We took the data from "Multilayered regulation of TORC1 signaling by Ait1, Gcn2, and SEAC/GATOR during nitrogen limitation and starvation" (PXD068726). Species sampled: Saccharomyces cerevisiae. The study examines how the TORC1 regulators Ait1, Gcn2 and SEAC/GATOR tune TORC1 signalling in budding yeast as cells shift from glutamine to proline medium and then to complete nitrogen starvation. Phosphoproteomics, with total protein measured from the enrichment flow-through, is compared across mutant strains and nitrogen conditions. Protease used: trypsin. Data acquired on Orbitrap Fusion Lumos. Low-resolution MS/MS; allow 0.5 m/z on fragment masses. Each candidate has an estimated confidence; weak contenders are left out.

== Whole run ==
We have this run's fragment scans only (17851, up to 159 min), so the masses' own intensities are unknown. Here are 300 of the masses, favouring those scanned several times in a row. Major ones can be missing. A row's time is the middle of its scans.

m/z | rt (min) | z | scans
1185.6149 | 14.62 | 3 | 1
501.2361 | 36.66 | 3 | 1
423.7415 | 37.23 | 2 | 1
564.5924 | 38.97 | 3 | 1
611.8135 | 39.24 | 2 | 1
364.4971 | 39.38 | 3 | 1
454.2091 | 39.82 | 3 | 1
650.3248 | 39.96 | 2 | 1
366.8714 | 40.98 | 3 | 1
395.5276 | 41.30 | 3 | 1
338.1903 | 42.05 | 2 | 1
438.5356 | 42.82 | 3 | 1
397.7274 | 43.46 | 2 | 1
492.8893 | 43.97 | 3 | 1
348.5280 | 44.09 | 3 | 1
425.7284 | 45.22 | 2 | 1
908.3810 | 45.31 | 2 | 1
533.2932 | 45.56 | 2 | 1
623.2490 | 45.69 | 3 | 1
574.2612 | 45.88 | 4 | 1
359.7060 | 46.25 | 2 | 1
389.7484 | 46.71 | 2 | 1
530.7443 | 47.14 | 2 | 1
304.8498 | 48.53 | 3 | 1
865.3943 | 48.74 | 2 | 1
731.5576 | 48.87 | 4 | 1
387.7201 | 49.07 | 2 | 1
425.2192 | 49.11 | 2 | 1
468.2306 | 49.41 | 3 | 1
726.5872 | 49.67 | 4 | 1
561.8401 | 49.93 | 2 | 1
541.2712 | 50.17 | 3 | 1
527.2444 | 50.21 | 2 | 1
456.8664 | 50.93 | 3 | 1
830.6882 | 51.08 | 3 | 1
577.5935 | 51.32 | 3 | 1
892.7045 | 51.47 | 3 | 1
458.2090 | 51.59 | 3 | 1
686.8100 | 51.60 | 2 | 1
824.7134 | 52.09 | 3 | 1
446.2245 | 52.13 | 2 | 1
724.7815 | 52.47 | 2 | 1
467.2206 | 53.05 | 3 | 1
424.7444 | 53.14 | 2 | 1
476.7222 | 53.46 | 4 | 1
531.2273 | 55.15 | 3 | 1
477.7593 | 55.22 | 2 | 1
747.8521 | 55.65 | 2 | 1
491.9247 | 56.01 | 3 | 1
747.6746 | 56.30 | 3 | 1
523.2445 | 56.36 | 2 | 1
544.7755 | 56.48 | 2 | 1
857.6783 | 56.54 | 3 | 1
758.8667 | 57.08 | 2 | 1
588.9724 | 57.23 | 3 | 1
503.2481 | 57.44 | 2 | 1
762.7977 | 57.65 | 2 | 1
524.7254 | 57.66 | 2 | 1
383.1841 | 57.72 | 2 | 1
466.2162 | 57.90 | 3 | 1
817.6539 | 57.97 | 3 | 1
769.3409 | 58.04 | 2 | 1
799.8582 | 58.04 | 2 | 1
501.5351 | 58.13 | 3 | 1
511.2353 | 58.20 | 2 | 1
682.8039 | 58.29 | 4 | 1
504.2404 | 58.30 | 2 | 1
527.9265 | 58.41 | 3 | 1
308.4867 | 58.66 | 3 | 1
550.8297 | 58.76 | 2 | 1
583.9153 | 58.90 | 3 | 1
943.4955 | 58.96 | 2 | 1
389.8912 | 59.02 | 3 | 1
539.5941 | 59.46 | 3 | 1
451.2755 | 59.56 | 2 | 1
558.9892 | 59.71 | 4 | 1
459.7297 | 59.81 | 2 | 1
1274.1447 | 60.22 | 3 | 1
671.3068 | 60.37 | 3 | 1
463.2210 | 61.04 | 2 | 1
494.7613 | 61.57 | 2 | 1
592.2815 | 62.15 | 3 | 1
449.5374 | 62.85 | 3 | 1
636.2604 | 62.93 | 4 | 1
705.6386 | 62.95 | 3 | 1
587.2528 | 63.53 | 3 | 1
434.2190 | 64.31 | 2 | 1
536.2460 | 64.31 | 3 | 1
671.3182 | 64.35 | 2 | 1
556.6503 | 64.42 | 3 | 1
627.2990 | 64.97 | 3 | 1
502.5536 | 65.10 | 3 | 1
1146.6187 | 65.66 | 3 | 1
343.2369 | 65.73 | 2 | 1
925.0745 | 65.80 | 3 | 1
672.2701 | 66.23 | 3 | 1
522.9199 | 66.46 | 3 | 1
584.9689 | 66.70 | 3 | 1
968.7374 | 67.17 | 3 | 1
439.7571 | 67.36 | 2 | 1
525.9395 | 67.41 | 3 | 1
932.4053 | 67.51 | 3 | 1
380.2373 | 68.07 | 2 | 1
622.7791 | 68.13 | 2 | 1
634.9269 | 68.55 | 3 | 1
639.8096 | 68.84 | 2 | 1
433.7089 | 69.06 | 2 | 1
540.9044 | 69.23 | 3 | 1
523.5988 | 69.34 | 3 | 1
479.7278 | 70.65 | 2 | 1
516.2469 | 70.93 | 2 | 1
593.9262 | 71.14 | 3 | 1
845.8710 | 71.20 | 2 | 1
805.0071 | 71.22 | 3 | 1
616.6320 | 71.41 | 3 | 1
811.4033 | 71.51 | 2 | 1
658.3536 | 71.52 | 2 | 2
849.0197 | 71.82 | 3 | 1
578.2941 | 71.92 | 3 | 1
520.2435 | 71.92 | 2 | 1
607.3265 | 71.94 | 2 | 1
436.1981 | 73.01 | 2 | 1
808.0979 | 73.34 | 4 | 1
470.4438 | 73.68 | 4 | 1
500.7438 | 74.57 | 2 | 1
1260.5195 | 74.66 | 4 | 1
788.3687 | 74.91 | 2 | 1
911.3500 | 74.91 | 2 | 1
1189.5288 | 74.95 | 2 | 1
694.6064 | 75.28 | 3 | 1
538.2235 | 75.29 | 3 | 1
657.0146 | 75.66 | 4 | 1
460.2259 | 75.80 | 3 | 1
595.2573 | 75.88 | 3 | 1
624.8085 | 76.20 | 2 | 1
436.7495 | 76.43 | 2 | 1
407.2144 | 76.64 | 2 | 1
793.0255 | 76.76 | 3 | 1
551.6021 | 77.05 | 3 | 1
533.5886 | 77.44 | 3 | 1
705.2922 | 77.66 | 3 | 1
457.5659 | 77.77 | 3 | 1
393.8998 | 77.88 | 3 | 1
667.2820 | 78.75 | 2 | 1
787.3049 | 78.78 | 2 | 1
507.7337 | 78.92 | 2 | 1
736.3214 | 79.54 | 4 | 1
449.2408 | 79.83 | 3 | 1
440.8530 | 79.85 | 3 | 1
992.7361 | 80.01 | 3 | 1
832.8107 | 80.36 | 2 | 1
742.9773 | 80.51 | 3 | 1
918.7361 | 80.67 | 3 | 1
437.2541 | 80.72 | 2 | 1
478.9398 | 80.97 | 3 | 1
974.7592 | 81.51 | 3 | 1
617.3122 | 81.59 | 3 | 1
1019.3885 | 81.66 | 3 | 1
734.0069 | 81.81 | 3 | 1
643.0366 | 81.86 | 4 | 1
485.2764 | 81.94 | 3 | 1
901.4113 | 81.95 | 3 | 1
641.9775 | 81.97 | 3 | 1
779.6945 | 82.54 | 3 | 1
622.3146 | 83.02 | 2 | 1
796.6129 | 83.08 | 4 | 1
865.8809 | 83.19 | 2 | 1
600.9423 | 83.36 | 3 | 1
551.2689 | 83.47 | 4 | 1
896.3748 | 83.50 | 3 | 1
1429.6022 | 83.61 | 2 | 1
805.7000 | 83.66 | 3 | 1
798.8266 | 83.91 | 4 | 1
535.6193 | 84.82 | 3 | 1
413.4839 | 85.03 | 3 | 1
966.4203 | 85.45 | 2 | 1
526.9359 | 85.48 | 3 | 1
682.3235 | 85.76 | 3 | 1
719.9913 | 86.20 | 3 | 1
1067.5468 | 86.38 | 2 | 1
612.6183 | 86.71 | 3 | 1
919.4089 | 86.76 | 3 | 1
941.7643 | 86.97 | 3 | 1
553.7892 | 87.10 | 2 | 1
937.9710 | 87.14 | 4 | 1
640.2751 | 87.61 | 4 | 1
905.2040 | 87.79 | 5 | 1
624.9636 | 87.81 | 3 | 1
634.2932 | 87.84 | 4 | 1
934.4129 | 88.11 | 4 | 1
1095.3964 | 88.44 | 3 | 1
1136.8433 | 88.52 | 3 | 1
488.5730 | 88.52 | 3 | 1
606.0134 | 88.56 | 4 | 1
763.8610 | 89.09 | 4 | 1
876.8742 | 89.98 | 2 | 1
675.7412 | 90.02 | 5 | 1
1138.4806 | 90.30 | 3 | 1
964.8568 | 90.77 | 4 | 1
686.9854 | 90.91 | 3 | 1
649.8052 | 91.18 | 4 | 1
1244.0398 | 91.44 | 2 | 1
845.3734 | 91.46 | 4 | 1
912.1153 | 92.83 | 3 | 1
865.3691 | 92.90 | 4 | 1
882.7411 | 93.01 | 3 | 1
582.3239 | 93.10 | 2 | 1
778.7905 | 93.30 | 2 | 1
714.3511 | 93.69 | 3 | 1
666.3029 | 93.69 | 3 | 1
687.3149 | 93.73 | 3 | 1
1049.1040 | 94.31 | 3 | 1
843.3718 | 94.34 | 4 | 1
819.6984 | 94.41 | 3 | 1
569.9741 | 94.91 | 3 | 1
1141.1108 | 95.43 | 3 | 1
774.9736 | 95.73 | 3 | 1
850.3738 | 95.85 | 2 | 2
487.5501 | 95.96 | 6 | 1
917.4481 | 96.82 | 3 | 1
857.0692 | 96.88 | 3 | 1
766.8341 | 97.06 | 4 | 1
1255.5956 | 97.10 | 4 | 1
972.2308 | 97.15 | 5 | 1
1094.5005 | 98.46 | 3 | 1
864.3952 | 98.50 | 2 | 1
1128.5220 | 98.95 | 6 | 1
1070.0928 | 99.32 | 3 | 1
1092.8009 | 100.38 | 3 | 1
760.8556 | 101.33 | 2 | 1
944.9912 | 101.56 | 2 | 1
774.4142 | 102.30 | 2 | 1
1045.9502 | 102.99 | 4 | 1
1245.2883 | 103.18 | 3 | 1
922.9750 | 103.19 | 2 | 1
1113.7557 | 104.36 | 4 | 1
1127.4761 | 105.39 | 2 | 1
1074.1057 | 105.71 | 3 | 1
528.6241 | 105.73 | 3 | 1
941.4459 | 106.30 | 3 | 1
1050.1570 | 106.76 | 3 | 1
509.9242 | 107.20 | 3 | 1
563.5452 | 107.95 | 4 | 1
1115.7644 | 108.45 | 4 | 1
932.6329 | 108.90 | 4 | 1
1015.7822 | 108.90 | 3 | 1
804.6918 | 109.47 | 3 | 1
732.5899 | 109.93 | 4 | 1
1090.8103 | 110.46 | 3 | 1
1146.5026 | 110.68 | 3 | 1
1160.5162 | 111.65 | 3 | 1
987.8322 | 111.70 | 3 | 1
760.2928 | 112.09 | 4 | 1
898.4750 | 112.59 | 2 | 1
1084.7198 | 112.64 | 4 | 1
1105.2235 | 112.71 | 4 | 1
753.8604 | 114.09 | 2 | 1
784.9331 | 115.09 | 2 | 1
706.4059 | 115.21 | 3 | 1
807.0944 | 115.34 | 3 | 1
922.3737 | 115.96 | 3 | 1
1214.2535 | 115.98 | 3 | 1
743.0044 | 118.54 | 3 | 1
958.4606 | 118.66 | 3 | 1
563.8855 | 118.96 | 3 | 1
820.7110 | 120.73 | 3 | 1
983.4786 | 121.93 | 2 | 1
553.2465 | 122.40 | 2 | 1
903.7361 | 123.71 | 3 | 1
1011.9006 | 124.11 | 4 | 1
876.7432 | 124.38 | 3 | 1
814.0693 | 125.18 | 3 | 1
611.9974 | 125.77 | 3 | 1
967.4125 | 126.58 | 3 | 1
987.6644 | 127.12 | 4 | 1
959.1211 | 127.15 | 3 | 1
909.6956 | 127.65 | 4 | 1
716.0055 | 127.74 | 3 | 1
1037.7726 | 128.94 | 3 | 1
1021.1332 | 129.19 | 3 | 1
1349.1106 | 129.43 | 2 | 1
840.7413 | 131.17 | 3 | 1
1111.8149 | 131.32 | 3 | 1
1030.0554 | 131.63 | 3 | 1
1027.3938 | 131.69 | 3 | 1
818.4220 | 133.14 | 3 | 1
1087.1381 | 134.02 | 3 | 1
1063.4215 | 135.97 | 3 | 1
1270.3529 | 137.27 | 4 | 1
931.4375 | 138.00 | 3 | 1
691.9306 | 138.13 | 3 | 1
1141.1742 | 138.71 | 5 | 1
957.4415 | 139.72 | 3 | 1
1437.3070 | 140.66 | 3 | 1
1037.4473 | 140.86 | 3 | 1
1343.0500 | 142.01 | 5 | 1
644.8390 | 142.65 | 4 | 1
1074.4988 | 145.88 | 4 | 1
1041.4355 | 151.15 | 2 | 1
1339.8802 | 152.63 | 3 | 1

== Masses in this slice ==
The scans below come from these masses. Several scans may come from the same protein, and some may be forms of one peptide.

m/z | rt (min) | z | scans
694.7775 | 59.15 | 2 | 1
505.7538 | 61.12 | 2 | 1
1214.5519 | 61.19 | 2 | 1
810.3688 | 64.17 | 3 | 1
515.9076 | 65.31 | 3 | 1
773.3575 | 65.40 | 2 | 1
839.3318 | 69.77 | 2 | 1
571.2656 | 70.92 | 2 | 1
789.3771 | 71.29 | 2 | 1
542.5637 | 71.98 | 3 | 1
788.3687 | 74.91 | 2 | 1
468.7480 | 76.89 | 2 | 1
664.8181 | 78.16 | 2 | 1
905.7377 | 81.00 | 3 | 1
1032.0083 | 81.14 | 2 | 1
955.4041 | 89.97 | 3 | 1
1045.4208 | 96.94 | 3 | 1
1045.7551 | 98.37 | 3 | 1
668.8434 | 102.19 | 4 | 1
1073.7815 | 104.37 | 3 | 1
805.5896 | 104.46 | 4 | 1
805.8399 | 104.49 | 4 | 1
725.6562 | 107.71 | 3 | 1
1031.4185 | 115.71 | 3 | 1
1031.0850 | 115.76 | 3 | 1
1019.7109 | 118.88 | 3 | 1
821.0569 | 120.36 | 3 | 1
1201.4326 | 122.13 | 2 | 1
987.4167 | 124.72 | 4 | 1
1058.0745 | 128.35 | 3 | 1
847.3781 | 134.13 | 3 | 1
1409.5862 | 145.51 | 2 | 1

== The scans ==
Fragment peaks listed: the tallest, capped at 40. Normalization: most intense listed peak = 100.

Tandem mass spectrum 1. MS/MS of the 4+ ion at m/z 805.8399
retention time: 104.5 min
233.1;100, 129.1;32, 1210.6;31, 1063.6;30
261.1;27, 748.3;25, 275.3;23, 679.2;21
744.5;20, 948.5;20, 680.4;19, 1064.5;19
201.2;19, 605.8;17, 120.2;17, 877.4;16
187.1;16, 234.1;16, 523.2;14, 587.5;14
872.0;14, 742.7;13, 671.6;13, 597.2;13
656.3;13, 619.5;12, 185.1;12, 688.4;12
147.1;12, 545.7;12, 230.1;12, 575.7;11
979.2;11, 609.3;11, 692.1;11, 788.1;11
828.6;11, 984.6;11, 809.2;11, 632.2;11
Marked peaks:
- 147.1: y1 +K
- 275.3: y2 +K
- 619.5: y6
- 748.3: y7 +E
- 877.4: y8 +E
- 948.5: y9 +A
- 1063.6: y10 +D
- 1210.6: y11 +F
- 605.8: y11^2
- 679.2: y12^2 +F
- 261.1: b2 +FI
- 575.7: b10^2
- 129.1: y1-H2O
- 233.1: a2
- 120.2: imm. F
- 1064.5: y10 13C
Proposed peptides: {"FIEATKESDEDS(+79.97)DADEFFDAEEAASDKK picked at isotope +1": 0.55, "FIEATKES(+79.97)DEDSDADEFFDAEEAASDKK picked at isotope +1": 0.20, "FIEAT(+79.97)KESDEDSDADEFFDAEEAASDKK picked at isotope +1": 0.10}
The site of the modification is ambiguous.
From: Oxysterol-binding protein homolog 1 (SWH1, P35845)

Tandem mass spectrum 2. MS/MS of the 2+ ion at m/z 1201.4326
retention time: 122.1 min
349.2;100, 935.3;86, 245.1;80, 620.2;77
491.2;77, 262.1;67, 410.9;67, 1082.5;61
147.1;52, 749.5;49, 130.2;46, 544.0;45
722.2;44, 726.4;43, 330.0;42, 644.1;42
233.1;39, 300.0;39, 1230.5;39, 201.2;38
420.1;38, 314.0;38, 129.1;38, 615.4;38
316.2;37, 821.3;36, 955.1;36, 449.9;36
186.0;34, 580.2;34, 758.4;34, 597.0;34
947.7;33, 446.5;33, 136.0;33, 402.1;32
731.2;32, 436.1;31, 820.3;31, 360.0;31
Marked peaks:
- 147.1: y1 +K
- 262.1: y2 +D
- 349.2: y3 +S
- 420.1: y4 +A
- 491.2: y5 +A
- 620.2: y6 +E
- 820.3: y8 +AE
- 935.3: y9 +D
- 1082.5: y10 +F
- 615.4: y11^2 +F
- 129.1: y1-H2O
Proposed peptides: {"ES(+79.97)DEDSDADEFFDAEEAASDK": 0.65, "ESDEDS(+79.97)DADEFFDAEEAASDK": 0.35}
The site of the modification is ambiguous.
From: Oxysterol-binding protein homolog 1 (SWH1, P35845)

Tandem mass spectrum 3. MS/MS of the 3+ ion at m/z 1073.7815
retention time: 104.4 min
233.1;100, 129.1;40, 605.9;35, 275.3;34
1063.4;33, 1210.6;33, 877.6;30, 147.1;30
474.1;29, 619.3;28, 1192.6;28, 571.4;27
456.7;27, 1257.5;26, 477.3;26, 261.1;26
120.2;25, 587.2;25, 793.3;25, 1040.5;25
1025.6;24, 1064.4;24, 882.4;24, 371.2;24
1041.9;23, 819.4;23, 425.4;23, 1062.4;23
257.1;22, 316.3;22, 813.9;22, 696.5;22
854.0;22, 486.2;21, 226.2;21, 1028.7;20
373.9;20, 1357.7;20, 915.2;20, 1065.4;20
Marked peaks:
- 147.1: y1 +K
- 275.3: y2 +K
- 477.3: y4 +SD
- 619.3: y6 +AA
- 877.6: y8 +EE
- 1063.4: y10 +DA
- 1210.6: y11 +F
- 605.9: y11^2
- 1357.7: y12 +F
- 261.1: b2 +FI
- 819.4: b7
- 129.1: y1-H2O
- 233.1: a2
- 1192.6: y11-H2O or y21-NH3^2
- 1064.4: y10 13C
Proposed peptides: {"FIEATKESDEDS(+79.97)DADEFFDAEEAASDKK": 0.45, "FIEATKES(+79.97)DEDSDADEFFDAEEAASDKK": 0.35, "FIEAT(+79.97)KESDEDSDADEFFDAEEAASDKK": 0.05}
The site of the modification is ambiguous.
From: Oxysterol-binding protein homolog 1 (SWH1, P35845)

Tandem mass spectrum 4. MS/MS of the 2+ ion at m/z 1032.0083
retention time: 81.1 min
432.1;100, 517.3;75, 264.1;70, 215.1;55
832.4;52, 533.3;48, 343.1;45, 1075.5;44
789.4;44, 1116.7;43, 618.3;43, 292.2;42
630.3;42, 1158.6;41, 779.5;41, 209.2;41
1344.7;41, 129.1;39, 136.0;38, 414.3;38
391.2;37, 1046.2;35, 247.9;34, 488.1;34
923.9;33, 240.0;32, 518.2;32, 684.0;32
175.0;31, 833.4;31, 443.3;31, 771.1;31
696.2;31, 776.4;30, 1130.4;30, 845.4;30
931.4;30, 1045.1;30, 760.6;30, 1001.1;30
Marked peaks:
- 175.0: y1 +R
- 517.3: y4 +NNN
- 630.3: y5 +I
- 832.4: y7 +TT
- 931.4: y8 +V
- 1116.7: y10 +AN
- 1344.7: y12 +NN
- 779.5: y14^2 +VN
- 292.2: b2 +QY
- 391.2: b3 +V
- 264.1: a2
- 136.0: imm. Y
- 518.2: y4 13C
Proposed peptides: {"QYVDVNNNANVTTINNNR": 0.99}
From: Resistance to glucose repression protein 1 (REG1, Q00816)

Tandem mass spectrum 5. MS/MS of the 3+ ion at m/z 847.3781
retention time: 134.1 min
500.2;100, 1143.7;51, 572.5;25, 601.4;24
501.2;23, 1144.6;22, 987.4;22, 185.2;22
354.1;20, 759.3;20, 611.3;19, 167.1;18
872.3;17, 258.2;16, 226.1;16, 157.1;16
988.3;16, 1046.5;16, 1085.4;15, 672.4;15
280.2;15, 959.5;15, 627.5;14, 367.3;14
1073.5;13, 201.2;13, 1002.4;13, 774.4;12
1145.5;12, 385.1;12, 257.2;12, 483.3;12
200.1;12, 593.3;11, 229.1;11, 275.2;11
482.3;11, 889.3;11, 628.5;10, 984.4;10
Marked peaks:
- 275.2: y2 +QK
- 500.2: y4 +PQ
- 601.4: y5 +T
- 672.4: y6 +A
- 759.3: y7 +S
- 959.5: y9 +LS
- 1046.5: y10 +S
- 1143.7: y11 +P
- 572.5: y11^2
- 1085.4: b9
- 257.2: y2-H2O
- 258.2: y2-NH3
- 385.1: y3-H2O
- 482.3: y4-H2O
- 483.3: y4-NH3
- 627.5: y12-H2O^2
- 872.3: b8-H3PO4
- 987.4: b9-H3PO4
- 501.2: y4 13C
- 988.3: b9-H3PO4 13C
- 1144.6: y11 13C
Proposed peptides: {"S(+79.97)GSTNS(+79.97)LYDLAQPSLSSATPQQK": 0.20, "SGS(+79.97)TNS(+79.97)LYDLAQPSLSSATPQQK": 0.20, "S(+79.97)GS(+79.97)TNSLYDLAQPSLSSATPQQK": 0.15, "SGST(+79.97)NS(+79.97)LYDLAQPSLSSATPQQK": 0.10}
The site of the modification is ambiguous.
From: Resistance to glucose repression protein 1 (REG1, Q00816), if the peptide is right

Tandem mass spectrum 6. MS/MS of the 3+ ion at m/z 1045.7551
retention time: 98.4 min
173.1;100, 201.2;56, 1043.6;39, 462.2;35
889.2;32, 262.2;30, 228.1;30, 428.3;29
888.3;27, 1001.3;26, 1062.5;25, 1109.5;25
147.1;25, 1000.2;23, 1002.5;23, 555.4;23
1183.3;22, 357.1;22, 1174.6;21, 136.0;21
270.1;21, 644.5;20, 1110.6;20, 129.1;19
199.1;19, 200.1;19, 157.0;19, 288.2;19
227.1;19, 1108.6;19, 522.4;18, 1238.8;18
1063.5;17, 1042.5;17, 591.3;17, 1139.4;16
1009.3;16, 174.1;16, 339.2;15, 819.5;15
Marked peaks: none made
Proposed peptides: not identified

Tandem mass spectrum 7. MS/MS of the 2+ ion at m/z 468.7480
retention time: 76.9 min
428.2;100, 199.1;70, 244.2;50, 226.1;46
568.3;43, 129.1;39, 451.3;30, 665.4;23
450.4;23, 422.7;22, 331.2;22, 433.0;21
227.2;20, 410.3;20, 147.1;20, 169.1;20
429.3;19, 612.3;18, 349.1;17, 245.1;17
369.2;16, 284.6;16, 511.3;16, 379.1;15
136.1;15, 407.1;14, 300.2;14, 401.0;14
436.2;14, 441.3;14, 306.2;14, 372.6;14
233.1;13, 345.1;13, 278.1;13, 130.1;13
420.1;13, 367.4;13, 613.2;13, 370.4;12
Marked peaks:
- 147.1: y1 +K
- 331.2: y3 +PS
- 428.2: y4 +P
- 129.1: y1-H2O
- 511.3: y5-H3PO4
- 612.3: y6-H3PO4
- 199.1: a2
- 300.2: a3
- 429.3: y4 13C
Proposed peptides: {"LLTT(+79.97)PPSK": 0.75, "LLT(+79.97)TPPSK": 0.20}
The site of the modification is ambiguous.
From: Anaphase-promoting complex subunit CDC27 (CDC27, P38042)

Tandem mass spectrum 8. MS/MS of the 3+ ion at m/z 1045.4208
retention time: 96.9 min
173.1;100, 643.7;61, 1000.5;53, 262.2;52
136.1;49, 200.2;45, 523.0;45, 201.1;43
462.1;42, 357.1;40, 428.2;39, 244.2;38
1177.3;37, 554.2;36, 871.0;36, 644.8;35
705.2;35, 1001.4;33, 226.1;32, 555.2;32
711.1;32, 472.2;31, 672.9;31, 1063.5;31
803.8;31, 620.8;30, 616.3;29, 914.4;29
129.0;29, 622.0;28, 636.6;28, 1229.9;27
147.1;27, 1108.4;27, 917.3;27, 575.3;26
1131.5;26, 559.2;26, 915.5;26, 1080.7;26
Marked peaks: none made
Proposed peptides: none found

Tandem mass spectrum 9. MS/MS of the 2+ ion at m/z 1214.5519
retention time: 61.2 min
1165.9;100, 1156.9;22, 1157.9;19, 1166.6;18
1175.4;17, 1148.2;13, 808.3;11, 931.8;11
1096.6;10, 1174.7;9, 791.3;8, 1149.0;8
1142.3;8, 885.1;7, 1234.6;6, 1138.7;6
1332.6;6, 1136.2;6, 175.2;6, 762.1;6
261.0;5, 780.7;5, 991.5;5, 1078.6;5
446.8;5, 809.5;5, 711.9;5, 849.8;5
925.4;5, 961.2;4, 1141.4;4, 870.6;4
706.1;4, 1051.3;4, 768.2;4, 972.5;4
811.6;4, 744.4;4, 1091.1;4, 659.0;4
Marked peaks:
- 175.2: y1 +R
- 1096.6: y11
- 1332.6: b12
- 791.3: y8-NH3
- 1234.6: b12-H3PO4
- 811.6: b16-H3PO4^2
- 808.3: y8 or b8-H3PO4
- 1165.9: precursor-H3PO4^2
Proposed peptides: {"RSDSGVHS(+79.97)PITDNSSVASSTTSR": 0.30, "RSDSGVHSPIT(+79.97)DNSSVASSTTSR": 0.10, "RSDSGVHSPITDNSS(+79.97)VASSTTSR": 0.05, "RSDSGVHSPITDNSSVASS(+79.97)TTSR": 0.05}
The site of the modification is ambiguous.
From: Resistance to glucose repression protein 1 (REG1, Q00816), if the peptide is right

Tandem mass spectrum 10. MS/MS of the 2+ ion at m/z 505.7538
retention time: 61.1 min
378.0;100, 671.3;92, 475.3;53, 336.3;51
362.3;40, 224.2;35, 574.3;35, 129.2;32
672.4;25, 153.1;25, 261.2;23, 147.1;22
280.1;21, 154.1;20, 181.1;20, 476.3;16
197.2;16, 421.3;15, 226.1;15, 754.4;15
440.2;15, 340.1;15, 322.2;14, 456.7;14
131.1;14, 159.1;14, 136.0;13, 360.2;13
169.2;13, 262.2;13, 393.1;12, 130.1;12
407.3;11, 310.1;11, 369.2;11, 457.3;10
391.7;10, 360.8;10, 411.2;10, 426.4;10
Marked peaks:
- 147.1: y1 +K
- 261.2: y2 +N
- 362.3: y3 +T
- 475.3: y4 +L
- 574.3: y5 +V
- 671.3: y6 +P
- 336.3: y6^2
- 159.1: b2 +AS
- 340.1: b3 +T(+79.97)
- 129.2: y1-H2O
- 754.4: y7-H3PO4
- 378.0: y7-H3PO4^2
- 322.2: b3-H2O
- 131.1: a2
- 476.3: y4 13C
- 672.4: y6 13C
Proposed peptides: {"AST(+79.97)PVLTNK": 0.98}
From: 3-hydroxy-3-methylglutaryl-coenzyme A reductase 1 (HMG1, P12683)

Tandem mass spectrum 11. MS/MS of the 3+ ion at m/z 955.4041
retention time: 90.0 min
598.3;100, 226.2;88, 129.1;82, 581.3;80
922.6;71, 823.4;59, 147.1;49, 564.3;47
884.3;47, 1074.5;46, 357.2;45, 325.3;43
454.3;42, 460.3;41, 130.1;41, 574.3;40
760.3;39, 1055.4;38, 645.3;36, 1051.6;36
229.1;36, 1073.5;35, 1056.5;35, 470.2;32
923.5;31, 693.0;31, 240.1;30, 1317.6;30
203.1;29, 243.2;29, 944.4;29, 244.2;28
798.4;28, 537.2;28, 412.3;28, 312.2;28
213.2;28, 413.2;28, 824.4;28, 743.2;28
Marked peaks:
- 147.1: y1 +K
- 470.2: b4
- 598.3: b5 +Q
- 823.4: b7 +PQ
- 412.3: b7^2
- 1051.6: b9 +VE
- 798.4: b14^2
- 129.1: y1-H2O
- 243.2: y2-NH3
- 460.3: y4-H3PO4
- 574.3: y5-H3PO4
- 645.3: y6-H3PO4
- 760.3: y7-H3PO4
- 581.3: b5-NH3
- 743.2: y6 or y13-H3PO4^2
- 824.4: b7 13C
Proposed peptides: {"KLNNQPQVETEANEES(+79.97)DDANS(+79.97)MIK": 0.90, "KLNNQPQVET(+79.97)EANEESDDANS(+79.97)MIK": 0.05}
The site of the modification is ambiguous.
From: Oxysterol-binding protein homolog 1 (SWH1, P35845)

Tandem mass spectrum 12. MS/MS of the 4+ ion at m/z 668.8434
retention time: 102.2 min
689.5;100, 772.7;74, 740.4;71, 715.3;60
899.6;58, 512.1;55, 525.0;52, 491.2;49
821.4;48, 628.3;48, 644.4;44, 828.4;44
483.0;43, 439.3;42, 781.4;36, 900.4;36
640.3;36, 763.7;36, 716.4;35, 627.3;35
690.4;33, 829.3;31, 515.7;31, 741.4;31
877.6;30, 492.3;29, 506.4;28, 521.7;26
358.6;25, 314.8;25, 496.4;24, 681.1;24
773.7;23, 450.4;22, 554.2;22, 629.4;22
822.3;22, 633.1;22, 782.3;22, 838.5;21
Marked peaks:
- 491.2: y5
- 628.3: y6 +H
- 715.3: y7 +S
- 828.4: y8 +L
- 899.6: y9 +A
- 450.4: y9^2
- 627.3: b5
- 740.4: b6 +L
- 877.6: b7 +H
- 439.3: b7^2
- 496.4: b8^2 +N
- 689.5: b12-H3PO4^2
- 781.4: b14-H3PO4^2
- 525.0: b9^2 or b13^3
- 644.4: precursor-H3PO4^4
- 629.4: y6 13C
- 716.4: y7 13C
- 741.4: b6 13C
- 900.4: y9 13C
Proposed peptides: {"DREILLHNGPYS(+79.97)PSLALSHGLSSK picked at isotope +1": 0.90, "DREILLHNGPYSPS(+79.97)LALSHGLSSK picked at isotope +1": 0.05}
The site of the modification is ambiguous.
From: Oxysterol-binding protein homolog 1 (SWH1, P35845)

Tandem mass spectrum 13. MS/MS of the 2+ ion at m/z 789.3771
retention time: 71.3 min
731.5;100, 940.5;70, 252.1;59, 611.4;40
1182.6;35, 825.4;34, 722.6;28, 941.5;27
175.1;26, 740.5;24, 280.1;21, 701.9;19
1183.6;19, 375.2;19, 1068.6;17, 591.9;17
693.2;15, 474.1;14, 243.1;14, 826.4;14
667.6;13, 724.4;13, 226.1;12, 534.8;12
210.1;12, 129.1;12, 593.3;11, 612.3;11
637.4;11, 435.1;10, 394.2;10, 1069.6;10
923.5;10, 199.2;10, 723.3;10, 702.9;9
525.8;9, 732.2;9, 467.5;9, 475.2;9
Marked peaks:
- 175.1: y1 +R
- 375.2: y3 +AE
- 474.1: y4 +V
- 611.4: y5 +H
- 724.4: y6 +I
- 825.4: y7 +T
- 940.5: y8 +D
- 1068.6: y9 +K
- 534.8: y9^2
- 1182.6: y10 +N
- 591.9: y10^2
- 210.1: b1 +(+42.01)-S(+79.97)
- 593.3: y5-H2O
- 923.5: y8-NH3
- 525.8: y9-H2O^2
- 740.5: precursor-H3PO4^2
- 612.3: y5 13C
- 826.4: y7 13C
- 941.5: y8 13C
- 1069.6: y9 13C
- 1183.6: y10 13C
Proposed peptides: {"(+42.01)-S(+79.97)SVNKDTIHVAER": 0.75, "(+42.01)-SS(+79.97)VNKDTIHVAER": 0.25}
The site of the modification is ambiguous.
From: Inorganic phosphate transporter PHO84 (PHO84, P25297)

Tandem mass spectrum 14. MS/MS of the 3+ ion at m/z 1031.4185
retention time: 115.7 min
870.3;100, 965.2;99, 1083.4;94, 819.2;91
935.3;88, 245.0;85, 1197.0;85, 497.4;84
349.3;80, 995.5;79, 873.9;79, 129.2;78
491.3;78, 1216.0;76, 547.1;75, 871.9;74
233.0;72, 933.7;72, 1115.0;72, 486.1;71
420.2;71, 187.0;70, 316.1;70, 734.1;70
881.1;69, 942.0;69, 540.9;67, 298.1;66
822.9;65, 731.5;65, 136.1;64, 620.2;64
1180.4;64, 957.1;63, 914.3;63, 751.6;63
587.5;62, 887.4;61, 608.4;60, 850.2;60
Marked peaks:
- 349.3: y3 +SDK
- 420.2: y4 +A
- 491.3: y5 +A
- 620.2: y6 +E
- 935.3: y9 +DAE
- 873.9: y16^2
- 129.2: y1-H2O
- 233.0: a2
Proposed peptides: {"FIEAT(+79.97)KESDEDSDADEFFDAEEAASDK picked at isotope +1": 0.40, "FIEATKES(+79.97)DEDSDADEFFDAEEAASDK picked at isotope +1": 0.40, "FIEATKESDEDS(+79.97)DADEFFDAEEAASDK picked at isotope +1": 0.10}
The site of the modification is ambiguous.
From: Oxysterol-binding protein homolog 1 (SWH1, P35845)

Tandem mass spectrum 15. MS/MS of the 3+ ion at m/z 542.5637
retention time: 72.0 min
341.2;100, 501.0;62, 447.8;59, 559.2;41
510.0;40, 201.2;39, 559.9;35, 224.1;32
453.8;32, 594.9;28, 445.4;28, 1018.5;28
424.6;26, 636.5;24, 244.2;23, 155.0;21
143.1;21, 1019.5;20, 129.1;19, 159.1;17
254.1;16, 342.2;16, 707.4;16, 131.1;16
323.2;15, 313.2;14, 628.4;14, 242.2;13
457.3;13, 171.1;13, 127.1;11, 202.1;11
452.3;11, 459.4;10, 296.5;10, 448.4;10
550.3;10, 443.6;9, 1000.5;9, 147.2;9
Marked peaks:
- 147.2: y1 +K
- 244.2: y2 +P
- 341.2: y3 +P
- 171.1: y3^2
- 707.4: y6 +DNH
- 559.2: y9^2 +ES(+79.97)L
- 159.1: b2 +AS
- 129.1: y1-H2O
- 323.2: y3-H2O
- 445.4: y8-H3PO4^2
- 1018.5: y9-H3PO4
- 242.2: b3-H3PO4
- 313.2: b4-H3PO4
- 131.1: a2
- 510.0: precursor-H3PO4^3
- 1019.5: y9-H3PO4 13C
Proposed peptides: {"AST(+79.97)AVES(+79.97)LDNHPPK": 0.80, "AS(+79.97)TAVES(+79.97)LDNHPPK": 0.20}
The site of the modification is ambiguous.
From: Inorganic phosphate transporter PHO84 (PHO84, P25297)

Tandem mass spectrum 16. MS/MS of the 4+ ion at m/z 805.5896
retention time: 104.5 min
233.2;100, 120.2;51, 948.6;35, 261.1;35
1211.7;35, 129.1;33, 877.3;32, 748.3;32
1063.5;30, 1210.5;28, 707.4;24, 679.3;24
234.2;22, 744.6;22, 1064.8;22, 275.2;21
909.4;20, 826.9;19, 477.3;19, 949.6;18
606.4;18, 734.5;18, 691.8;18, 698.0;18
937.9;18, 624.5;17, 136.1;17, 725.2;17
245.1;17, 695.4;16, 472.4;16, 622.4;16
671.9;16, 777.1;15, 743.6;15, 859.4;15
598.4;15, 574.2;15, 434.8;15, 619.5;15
Marked peaks:
- 275.2: y2 +KK
- 477.3: y4 +SD
- 748.3: y7 +EAA
- 877.3: y8 +E
- 948.6: y9 +A
- 1063.5: y10 +D
- 1210.5: y11 +F
- 679.3: y12^2 +F
- 937.9: y17^2
- 261.1: b2 +FI
- 129.1: y1-H2O
- 859.4: y8-H2O
- 624.5: b11-H3PO4^2
- 233.2: a2
- 120.2: imm. F
- 949.6: y9 13C
Proposed peptides: {"FIEATKES(+79.97)DEDSDADEFFDAEEAASDKK": 0.55, "FIEAT(+79.97)KESDEDSDADEFFDAEEAASDKK": 0.30, "FIEATKESDEDS(+79.97)DADEFFDAEEAASDKK": 0.15}
The site of the modification is ambiguous.
From: Oxysterol-binding protein homolog 1 (SWH1, P35845)

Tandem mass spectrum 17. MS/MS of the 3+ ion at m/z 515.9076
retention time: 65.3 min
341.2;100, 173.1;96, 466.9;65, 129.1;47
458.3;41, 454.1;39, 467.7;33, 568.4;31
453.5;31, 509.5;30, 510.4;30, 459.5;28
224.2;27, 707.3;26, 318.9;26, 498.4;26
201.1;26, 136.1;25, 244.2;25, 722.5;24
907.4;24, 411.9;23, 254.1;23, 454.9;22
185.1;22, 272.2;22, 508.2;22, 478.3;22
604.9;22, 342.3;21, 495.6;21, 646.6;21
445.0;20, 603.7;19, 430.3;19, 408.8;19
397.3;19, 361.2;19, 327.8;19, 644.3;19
Marked peaks:
- 244.2: y2 +PK
- 341.2: y3 +P
- 478.3: y4 +H
- 707.3: y6 +DN
- 907.4: y8 +SL
- 454.1: y8^2
- 568.4: y10^2 +VE
- 129.1: y1-H2O
- 603.7: y11^2 or b11^2
Proposed peptides: {"AS(+79.97)TAVESLDNHPPK": 0.65, "AST(+79.97)AVESLDNHPPK": 0.30}
The site of the modification is ambiguous.
From: Inorganic phosphate transporter PHO84 (PHO84, P25297)

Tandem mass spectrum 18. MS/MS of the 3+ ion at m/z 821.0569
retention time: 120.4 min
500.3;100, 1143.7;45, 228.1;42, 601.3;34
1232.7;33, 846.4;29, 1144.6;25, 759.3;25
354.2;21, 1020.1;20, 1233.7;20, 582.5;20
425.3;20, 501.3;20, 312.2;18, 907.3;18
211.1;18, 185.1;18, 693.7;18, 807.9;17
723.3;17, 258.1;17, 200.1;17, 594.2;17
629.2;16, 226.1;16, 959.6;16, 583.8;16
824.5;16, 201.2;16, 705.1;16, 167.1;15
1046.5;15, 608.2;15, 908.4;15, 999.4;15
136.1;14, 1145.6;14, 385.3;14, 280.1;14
Marked peaks:
- 500.3: y4
- 601.3: y5 +T
- 846.4: y8 +SSA
- 959.6: y9 +L
- 1046.5: y10 +S
- 1143.7: y11 +P
- 167.1: b4^2
- 807.9: b15^2
- 258.1: y2-NH3
- 385.3: y3-H2O
- 629.2: b7-H3PO4
- 907.3: b9-H3PO4
- 759.3: y7 or b15-H3PO4^2
- 136.1: imm. Y
- 501.3: y4 13C
- 1144.6: y11 13C
Proposed peptides: {"SGSTNS(+79.97)LYDLAQPSLSSATPQQK picked at isotope +1": 0.30, "SGS(+79.97)TNSLYDLAQPSLSSATPQQK picked at isotope +1": 0.20, "S(+79.97)GSTNSLYDLAQPSLSSATPQQK picked at isotope +1": 0.20, "SGST(+79.97)NSLYDLAQPSLSSATPQQK picked at isotope +1": 0.10}
The site of the modification is ambiguous.
From: Resistance to glucose repression protein 1 (REG1, Q00816)

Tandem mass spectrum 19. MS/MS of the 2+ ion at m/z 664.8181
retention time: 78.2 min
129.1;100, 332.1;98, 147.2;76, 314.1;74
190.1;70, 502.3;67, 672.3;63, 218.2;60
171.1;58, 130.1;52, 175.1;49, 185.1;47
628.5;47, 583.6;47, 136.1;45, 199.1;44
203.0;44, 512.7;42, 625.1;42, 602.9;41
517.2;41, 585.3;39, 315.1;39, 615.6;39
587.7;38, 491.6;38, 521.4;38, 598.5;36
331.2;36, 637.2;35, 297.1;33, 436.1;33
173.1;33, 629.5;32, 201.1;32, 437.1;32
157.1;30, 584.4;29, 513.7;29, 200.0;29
Marked peaks:
- 147.2: y1 +K
- 218.2: y2 +A
- 331.2: y3 +L
- 628.5: y6 +PVT
- 190.1: b1 +(+42.01)-M(+15.99)
- 129.1: y1-H2O
- 615.6: precursor-H3PO4^2
Proposed peptides: {"(+42.01)-M(+15.99)DSKT(+79.97)PVTLAK": 0.75, "(+42.01)-M(+15.99)DS(+79.97)KTPVTLAK": 0.10}
The site of the modification is ambiguous.
From: Small ribosomal subunit protein eS28B (RPS28B, P0C0X0)

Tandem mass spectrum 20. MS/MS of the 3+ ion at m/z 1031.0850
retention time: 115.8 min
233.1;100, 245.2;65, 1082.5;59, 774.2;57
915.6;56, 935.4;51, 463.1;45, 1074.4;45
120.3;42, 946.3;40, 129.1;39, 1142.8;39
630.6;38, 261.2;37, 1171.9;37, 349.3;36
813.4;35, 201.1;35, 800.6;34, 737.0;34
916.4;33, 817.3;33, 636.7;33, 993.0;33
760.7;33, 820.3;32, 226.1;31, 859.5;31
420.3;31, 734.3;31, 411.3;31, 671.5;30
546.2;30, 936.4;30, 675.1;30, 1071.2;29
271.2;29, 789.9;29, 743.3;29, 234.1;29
Marked peaks:
- 349.3: y3 +SDK
- 420.3: y4 +A
- 820.3: y8
- 935.4: y9 +D
- 1082.5: y10 +F
- 261.2: b2 +FI
- 774.2: b13^2
- 1171.9: b20^2
- 129.1: y1-H2O
- 233.1: a2
- 120.3: imm. F
- 936.4: y9 13C
Proposed peptides: {"FIEATKES(+79.97)DEDSDADEFFDAEEAASDK": 0.45, "FIEAT(+79.97)KESDEDSDADEFFDAEEAASDK": 0.35, "FIEATKESDEDS(+79.97)DADEFFDAEEAASDK": 0.15}
The site of the modification is ambiguous.
From: Oxysterol-binding protein homolog 1 (SWH1, P35845)

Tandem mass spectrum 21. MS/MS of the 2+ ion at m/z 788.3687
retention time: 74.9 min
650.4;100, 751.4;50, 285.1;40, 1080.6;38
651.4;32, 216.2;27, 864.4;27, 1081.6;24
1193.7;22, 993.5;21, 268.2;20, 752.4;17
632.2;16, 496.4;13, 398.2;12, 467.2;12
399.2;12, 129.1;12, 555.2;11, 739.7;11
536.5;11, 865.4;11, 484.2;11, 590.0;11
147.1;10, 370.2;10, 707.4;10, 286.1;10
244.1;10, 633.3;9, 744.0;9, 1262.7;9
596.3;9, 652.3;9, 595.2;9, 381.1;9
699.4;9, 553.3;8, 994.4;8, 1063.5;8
Marked peaks:
- 496.4: y4
- 553.3: y5 +G
- 650.4: y6 +P
- 751.4: y7 +T
- 864.4: y8 +I
- 993.5: y9 +E
- 1080.6: y10 +S
- 1193.7: y11 +L
- 216.2: b2 +SQ
- 244.1: y2-H2O
- 1262.7: y12-H3PO4
- 285.1: b3-H3PO4
- 398.2: b4-H3PO4
- 555.2: a5
- 632.2: y6-H2O or y12-H3PO4^2
- 1063.5: b10-NH3 or y10-NH3
- 739.7: precursor-H3PO4^2
- 651.4: y6 13C
- 752.4: y7 13C
- 865.4: y8 13C
- 994.4: y9 13C
- 1081.6: y10 13C
Proposed peptides: {"SQS(+79.97)LSEITPGPHSR": 0.95}
From: Oxysterol-binding protein homolog 1 (SWH1, P35845)

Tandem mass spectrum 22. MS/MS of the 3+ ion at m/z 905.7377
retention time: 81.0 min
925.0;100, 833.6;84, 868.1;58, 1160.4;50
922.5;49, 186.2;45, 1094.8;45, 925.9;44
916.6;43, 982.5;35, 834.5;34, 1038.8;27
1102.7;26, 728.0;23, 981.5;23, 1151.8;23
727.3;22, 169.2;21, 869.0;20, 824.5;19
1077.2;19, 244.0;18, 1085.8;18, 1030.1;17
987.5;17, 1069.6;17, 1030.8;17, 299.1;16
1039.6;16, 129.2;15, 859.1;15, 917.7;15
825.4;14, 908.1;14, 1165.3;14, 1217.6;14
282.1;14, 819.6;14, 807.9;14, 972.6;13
Marked peaks:
- 922.5: y9
- 1069.6: y10 +F
- 727.3: y13^2 +NNR
- 833.6: y15^2 +PD
- 916.6: y16^2 +S(+79.97)
- 1030.8: y18^2 +LN
- 1151.8: y20^2 +QN
- 186.2: b2 +AN
- 299.1: b3 +L
- 868.1: y16-H3PO4^2
- 908.1: y16-H2O^2
- 925.0: y17-H3PO4^2
- 981.5: y18-H3PO4^2
- 1038.8: y19-H3PO4^2
- 1102.7: y20-H3PO4^2
- 1160.4: y21-H3PO4^2
- 169.2: b2-NH3
- 282.1: b3-NH3
- 1165.3: b22-H3PO4^2
Proposed peptides: {"ANLDQNLNS(+79.97)PDNNRFPSSTSSSNR": 0.99}
From: Resistance to glucose repression protein 1 (REG1, Q00816)

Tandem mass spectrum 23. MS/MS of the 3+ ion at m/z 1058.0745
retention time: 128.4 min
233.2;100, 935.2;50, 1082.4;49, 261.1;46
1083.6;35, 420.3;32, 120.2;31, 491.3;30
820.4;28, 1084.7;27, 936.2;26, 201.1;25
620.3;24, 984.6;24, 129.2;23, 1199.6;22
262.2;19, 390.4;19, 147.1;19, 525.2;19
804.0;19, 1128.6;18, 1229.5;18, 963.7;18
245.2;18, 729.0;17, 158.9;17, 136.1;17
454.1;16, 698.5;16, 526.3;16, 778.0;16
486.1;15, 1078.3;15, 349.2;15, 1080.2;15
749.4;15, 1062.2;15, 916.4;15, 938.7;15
Marked peaks:
- 147.1: y1 +K
- 349.2: y3 +SD
- 420.3: y4 +A
- 491.3: y5 +A
- 620.3: y6 +E
- 749.4: y7 +E
- 820.4: y8 +A
- 935.2: y9 +D
- 1082.4: y10 +F
- 1229.5: y11 +F
- 261.1: b2 +FI
- 390.4: b3 +E
- 129.2: y1-H2O
- 245.2: y2-NH3
- 233.2: a2
- 120.2: imm. F
- 936.2: y9 13C
- 1083.6: y10 13C
Proposed peptides: {"FIEAT(+79.97)KES(+79.97)DEDSDADEFFDAEEAASDK picked at isotope +1": 0.45, "FIEATKES(+79.97)DEDS(+79.97)DADEFFDAEEAASDK picked at isotope +1": 0.30, "FIEAT(+79.97)KESDEDS(+79.97)DADEFFDAEEAASDK picked at isotope +1": 0.20}
The site of the modification is ambiguous.
From: Oxysterol-binding protein homolog 1 (SWH1, P35845)

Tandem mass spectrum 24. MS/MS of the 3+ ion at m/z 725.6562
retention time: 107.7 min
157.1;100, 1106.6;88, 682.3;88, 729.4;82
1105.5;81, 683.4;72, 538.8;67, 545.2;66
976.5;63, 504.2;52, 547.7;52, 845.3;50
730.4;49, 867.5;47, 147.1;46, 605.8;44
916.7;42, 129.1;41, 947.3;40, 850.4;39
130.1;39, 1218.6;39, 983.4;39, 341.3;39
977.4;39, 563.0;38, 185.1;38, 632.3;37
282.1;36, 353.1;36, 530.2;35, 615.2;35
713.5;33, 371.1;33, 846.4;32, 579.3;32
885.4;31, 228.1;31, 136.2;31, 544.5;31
Marked peaks:
- 545.2: y4
- 682.3: y5 +H
- 845.3: y6 +Y
- 976.5: y7 +M
- 1105.5: y8 +E
- 1218.6: y9 +I
- 185.1: b2 +AL
- 157.1: a2 or y1-H2O
- 136.2: imm. Y
- 846.4: y6 13C
- 977.4: y7 13C
Proposed peptides: {"ALTNT(+79.97)DNFIEMYHNQQR": 0.65, "ALT(+79.97)NTDNFIEMYHNQQR": 0.35}
The site of the modification is ambiguous.
From: Serine/threonine-protein kinase PKH2 (PKH2, Q12236)

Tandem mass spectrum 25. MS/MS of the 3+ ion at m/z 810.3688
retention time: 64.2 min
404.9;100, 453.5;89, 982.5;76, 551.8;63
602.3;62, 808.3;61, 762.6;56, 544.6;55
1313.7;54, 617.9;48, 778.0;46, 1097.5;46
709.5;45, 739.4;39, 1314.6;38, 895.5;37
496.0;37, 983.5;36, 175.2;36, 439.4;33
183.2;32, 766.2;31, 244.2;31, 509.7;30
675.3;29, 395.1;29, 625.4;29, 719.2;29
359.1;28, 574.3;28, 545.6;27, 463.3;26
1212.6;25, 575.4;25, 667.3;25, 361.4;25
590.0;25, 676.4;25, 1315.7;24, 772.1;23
Marked peaks:
- 175.2: y1 +R
- 709.5: y7
- 895.5: y9 +SV
- 982.5: y10 +S
- 244.2: b2 +RS
- 359.1: b3 +D
- 602.3: b6 +SGV
- 739.4: b7 +H
- 361.4: b7-H2O^2
- 453.5: b9-H3PO4^2
- 509.7: b10-H3PO4^2
- 617.9: b12-H3PO4^2
- 675.3: b13-H3PO4^2
- 404.9: b8-H3PO4^2 or y8^2
- 574.3: a6 or b16^3
- 808.3: y8 or b8-H3PO4
- 983.5: y10 13C
Proposed peptides: {"RSDSGVHS(+79.97)PITDNSSVASSTTSR picked at isotope +1": 0.90}
From: Resistance to glucose repression protein 1 (REG1, Q00816)

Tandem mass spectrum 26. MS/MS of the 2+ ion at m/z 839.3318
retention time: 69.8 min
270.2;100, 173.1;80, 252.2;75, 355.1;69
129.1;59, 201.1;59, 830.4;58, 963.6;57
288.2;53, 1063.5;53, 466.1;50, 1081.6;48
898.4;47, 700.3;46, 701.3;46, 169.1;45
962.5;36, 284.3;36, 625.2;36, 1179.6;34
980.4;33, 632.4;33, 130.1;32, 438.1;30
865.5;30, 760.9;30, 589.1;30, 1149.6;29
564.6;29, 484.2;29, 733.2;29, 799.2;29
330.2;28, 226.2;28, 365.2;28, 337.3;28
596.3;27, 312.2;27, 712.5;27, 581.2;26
Marked peaks:
- 284.3: y2 +HK
- 564.6: y4 +S(+79.97)L
- 201.1: b2 +EA
- 288.2: b3 +S
- 129.1: y1-H2O
- 963.6: y8-H3PO4
- 1179.6: y10-H3PO4
- 270.2: b3-H2O
- 484.2: b5-H2O
- 173.1: a2
- 589.1: y9^2 or a6
- 830.4: precursor-H2O^2
Proposed peptides: {"EASLTDS(+79.97)SNES(+79.97)LHK": 0.40, "EASLTDSS(+79.97)NES(+79.97)LHK": 0.35, "EASLTDS(+79.97)S(+79.97)NESLHK": 0.10, "EASLT(+79.97)DSSNES(+79.97)LHK": 0.10}
The site of the modification is ambiguous.
From: Resistance to glucose repression protein 1 (REG1, Q00816)

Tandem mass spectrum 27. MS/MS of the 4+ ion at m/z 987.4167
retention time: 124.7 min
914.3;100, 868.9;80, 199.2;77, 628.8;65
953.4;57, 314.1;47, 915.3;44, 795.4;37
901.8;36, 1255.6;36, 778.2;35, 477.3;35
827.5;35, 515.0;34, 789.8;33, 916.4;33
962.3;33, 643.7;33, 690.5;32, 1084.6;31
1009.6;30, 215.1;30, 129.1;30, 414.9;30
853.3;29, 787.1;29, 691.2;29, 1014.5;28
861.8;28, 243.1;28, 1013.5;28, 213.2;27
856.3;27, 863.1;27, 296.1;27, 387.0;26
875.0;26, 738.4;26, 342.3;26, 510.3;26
Marked peaks:
- 477.3: y4
- 690.5: y6 +NV
- 827.5: y7 +H
- 1084.6: y10 +AVS
- 738.4: y14^2
- 795.4: y15^2 +N
- 868.9: y16^2 +F
- 199.2: a2
- 1013.5: y9 or b9-H3PO4
- 1255.6: y12 or b11
Proposed peptides: {"LLPDTT(+79.97)LNYGSDEES(+79.97)DNGEFNGYGNAVSHNVNTSR": 0.20, "LLPDT(+79.97)TLNYGSDEES(+79.97)DNGEFNGYGNAVSHNVNTSR": 0.15, "LLPDTT(+79.97)LNYGS(+79.97)DEESDNGEFNGYGNAVSHNVNTSR": 0.15, "LLPDT(+79.97)TLNYGS(+79.97)DEESDNGEFNGYGNAVSHNVNTSR": 0.10}
The site of the modification is ambiguous.
From: Resistance to glucose repression protein 1 (REG1, Q00816), if the peptide is right

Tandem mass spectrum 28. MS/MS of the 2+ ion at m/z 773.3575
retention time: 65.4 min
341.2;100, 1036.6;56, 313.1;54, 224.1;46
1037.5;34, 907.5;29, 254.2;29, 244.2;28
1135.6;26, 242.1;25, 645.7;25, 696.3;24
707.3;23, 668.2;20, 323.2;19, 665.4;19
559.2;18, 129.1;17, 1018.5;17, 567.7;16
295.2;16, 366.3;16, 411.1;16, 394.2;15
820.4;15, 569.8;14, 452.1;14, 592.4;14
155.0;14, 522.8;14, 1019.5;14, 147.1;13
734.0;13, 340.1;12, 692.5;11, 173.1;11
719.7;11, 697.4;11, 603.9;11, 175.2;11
Marked peaks:
- 147.1: y1 +K
- 244.2: y2 +P
- 341.2: y3 +P
- 592.4: y5 +NH
- 707.3: y6 +D
- 820.4: y7 +L
- 907.5: y8 +S
- 1036.6: y9 +E
- 1135.6: y10 +V
- 603.9: y11^2 +A
- 340.1: b3 +AST(+79.97)
- 411.1: b4 +A
- 129.1: y1-H2O
- 323.2: y3-H2O
- 1018.5: y9-H2O
- 242.1: b3-H3PO4
- 313.1: b4-H3PO4
- 1037.5: y9 13C
Proposed peptides: {"AST(+79.97)AVESLDNHPPK": 0.60, "AS(+79.97)TAVESLDNHPPK": 0.40}
The site of the modification is ambiguous.
From: Inorganic phosphate transporter PHO84 (PHO84, P25297)

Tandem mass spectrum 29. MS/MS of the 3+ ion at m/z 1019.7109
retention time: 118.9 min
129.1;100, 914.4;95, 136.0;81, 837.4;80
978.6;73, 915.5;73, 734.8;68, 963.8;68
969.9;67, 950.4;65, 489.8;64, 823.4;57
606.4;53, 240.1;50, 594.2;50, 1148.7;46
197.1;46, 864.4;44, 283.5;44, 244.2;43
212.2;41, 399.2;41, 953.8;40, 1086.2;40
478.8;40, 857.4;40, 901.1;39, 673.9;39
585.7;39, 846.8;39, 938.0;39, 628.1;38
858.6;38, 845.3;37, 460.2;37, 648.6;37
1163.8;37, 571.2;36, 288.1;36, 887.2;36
Marked peaks:
- 628.1: y15^3
- 129.1: y1-H2O
- 136.0: imm. Y
Proposed peptides: {"DSEGNAQSEEEHDLERGYGS(+79.97)DDENS(+79.97)K": 0.10, "DS(+79.97)EGNAQSEEEHDLERGYGS(+79.97)DDENSK": 0.10, "DS(+79.97)EGNAQSEEEHDLERGYGSDDENS(+79.97)K": 0.05, "DSEGNAQS(+79.97)EEEHDLERGYGS(+79.97)DDENSK": 0.05}
The site of the modification is ambiguous.
From: Resistance to glucose repression protein 1 (REG1, Q00816), if the peptide is right

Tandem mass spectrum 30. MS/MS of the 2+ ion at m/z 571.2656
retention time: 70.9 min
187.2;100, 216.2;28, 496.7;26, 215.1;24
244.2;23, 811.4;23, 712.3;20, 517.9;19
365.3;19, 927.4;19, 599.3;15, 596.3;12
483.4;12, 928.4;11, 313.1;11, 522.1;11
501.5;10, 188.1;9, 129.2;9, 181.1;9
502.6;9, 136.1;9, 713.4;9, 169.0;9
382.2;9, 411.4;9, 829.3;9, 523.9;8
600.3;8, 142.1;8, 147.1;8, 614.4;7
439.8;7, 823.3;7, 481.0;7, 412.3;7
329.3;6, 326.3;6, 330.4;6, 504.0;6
Marked peaks:
- 147.1: y1 +K
- 244.2: y2 +P
- 599.3: y5 +TSS(+79.97)
- 712.3: y6 +I
- 927.4: y8 +SQ
- 215.1: b2 +DV
- 129.2: y1-H2O
- 313.1: y3-H3PO4
- 481.0: y4-NH3
- 614.4: y6-H3PO4
- 823.3: y7-NH3
- 829.3: y8-H3PO4
- 187.2: a2
- 600.3: y5 13C
Proposed peptides: {"DVSQITSS(+79.97)PK": 0.95}
From: Serine/threonine-protein kinase RCK2 (RCK2, P38623)

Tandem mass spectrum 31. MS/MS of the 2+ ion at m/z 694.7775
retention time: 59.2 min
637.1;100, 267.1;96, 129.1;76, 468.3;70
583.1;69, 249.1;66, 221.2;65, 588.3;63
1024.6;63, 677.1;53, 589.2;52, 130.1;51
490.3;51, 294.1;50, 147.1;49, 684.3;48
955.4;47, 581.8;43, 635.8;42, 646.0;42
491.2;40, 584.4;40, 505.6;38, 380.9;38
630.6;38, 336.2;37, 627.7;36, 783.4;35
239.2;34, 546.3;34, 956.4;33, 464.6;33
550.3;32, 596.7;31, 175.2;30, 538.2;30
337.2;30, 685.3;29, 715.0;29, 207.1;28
Marked peaks:
- 147.1: y1 +K
- 294.1: y2 +F
- 468.3: y4 +SS
- 583.1: y5 +D
- 684.3: y6 +T
- 783.4: y7 +V
- 955.4: y9 +GD
- 267.1: b2 +EH
- 249.1: b2-H2O
- 336.2: b3-H3PO4
- 239.2: a2
- 646.0: precursor-H3PO4^2
- 956.4: y9 13C
Proposed peptides: {"EHS(+79.97)GDVTDSSFK": 0.99}
From: DNA damage response protein kinase DUN1 (DUN1, P39009)

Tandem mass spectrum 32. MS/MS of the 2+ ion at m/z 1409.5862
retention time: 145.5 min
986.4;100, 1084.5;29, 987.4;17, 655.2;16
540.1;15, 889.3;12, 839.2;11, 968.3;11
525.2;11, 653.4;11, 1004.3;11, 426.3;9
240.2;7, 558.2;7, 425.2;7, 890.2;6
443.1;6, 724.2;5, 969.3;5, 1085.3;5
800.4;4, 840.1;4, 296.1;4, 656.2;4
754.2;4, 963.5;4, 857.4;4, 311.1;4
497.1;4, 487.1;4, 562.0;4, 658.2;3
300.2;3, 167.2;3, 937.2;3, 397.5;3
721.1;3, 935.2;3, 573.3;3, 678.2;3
Marked peaks:
- 1084.5: y9
- 889.3: y8-H3PO4
- 986.4: y9-H3PO4
Proposed peptides: {"DVANDQEYFKPAAWVPPTEDDS(+79.97)DE": 0.50, "DVANDQEYFKPAAWVPPT(+79.97)EDDSDE": 0.40}
The site of the modification is ambiguous.
From: Diphthine methyl ester synthase (DPH5, P32469)

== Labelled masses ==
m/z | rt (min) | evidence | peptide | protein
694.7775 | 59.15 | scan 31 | EHS(+79.97)GDVTDSSFK | DUN1
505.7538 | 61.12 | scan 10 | AST(+79.97)PVLTNK | HMG1
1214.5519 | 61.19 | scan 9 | RSDSGVHS(+79.97)PITDNSSVASSTTSR (only a guess) | REG1, if the peptide is right
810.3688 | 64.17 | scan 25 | RSDSGVHS(+79.97)PITDNSSVASSTTSR picked at isotope +1 | REG1
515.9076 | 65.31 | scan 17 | AS(+79.97)TAVESLDNHPPK (site uncertain) | PHO84
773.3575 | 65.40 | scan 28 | AST(+79.97)AVESLDNHPPK (site uncertain) | PHO84
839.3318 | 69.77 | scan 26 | EASLTDS(+79.97)SNES(+79.97)LHK (site uncertain) | REG1
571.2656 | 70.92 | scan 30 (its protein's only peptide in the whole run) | DVSQITSS(+79.97)PK | RCK2 (rests on one peptide)
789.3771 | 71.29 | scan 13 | (+42.01)-S(+79.97)SVNKDTIHVAER (site uncertain) | PHO84
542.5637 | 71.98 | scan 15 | AST(+79.97)AVES(+79.97)LDNHPPK (site uncertain) | PHO84
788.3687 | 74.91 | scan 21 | SQS(+79.97)LSEITPGPHSR | SWH1
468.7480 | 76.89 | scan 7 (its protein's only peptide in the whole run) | LLTT(+79.97)PPSK (site uncertain) | CDC27 (rests on one peptide)
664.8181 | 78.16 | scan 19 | (+42.01)-M(+15.99)DSKT(+79.97)PVTLAK (site uncertain) | RPS28B
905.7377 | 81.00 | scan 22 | ANLDQNLNS(+79.97)PDNNRFPSSTSSSNR | REG1
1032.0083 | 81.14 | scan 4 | QYVDVNNNANVTTINNNR | REG1
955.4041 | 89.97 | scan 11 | KLNNQPQVETEANEES(+79.97)DDANS(+79.97)MIK (site uncertain) | SWH1
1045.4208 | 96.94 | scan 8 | not assigned | -
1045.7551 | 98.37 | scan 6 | not assigned | -
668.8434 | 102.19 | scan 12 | DREILLHNGPYS(+79.97)PSLALSHGLSSK picked at isotope +1 (site uncertain) | SWH1
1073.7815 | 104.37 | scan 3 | FIEATKESDEDS(+79.97)DADEFFDAEEAASDKK (site uncertain) | SWH1
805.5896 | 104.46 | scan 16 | FIEATKES(+79.97)DEDSDADEFFDAEEAASDKK (site uncertain) | SWH1
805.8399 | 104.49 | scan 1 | FIEATKESDEDS(+79.97)DADEFFDAEEAASDKK picked at isotope +1 (site uncertain) | SWH1
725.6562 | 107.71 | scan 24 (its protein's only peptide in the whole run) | ALTNT(+79.97)DNFIEMYHNQQR (site uncertain) | PKH2 (rests on one peptide)
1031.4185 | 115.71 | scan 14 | FIEAT(+79.97)KESDEDSDADEFFDAEEAASDK picked at isotope +1 (site uncertain) | SWH1
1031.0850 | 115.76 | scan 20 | FIEATKES(+79.97)DEDSDADEFFDAEEAASDK (site uncertain) | SWH1
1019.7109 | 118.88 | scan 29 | DSEGNAQSEEEHDLERGYGS(+79.97)DDENS(+79.97)K (only a guess) | REG1, if the peptide is right
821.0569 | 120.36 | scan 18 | SGSTNS(+79.97)LYDLAQPSLSSATPQQK picked at isotope +1 (site uncertain) | REG1
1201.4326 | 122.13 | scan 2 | ES(+79.97)DEDSDADEFFDAEEAASDK (site uncertain) | SWH1
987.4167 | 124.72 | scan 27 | LLPDTT(+79.97)LNYGSDEES(+79.97)DNGEFNGYGNAVSHNVNTSR (only a guess) | REG1, if the peptide is right
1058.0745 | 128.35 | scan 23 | FIEAT(+79.97)KES(+79.97)DEDSDADEFFDAEEAASDK picked at isotope +1 (site uncertain) | SWH1
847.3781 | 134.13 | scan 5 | S(+79.97)GSTNS(+79.97)LYDLAQPSLSSATPQQK (only a guess) | REG1, if the peptide is right
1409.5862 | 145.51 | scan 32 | DVANDQEYFKPAAWVPPTEDDS(+79.97)DE (site uncertain) | DPH5

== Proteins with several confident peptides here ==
- Scans 1, 2, 3, 11, 12, 14, 16, 20, 21 and 23: 6 peptides of Oxysterol-binding protein homolog 1 (SWH1, P35845). These scans cover residues 383-406, 488-501, 663-686 and 701-728 of its 1188 residues.
- Scans 4, 18, 22, 25 and 26: 5 peptides of Resistance to glucose repression protein 1 (REG1, Q00816). These scans cover residues 413-436, 496-513, 569-591, 773-795 and 970-983 of its 1014 residues. Scans 5, 9, 27 and 29 may belong here too.
- Scans 13, 15, 17 and 28: 2 peptides of Inorganic phosphate transporter PHO84 (PHO84, P25297). These scans cover residues 2-14 and 315-328 of its 587 residues.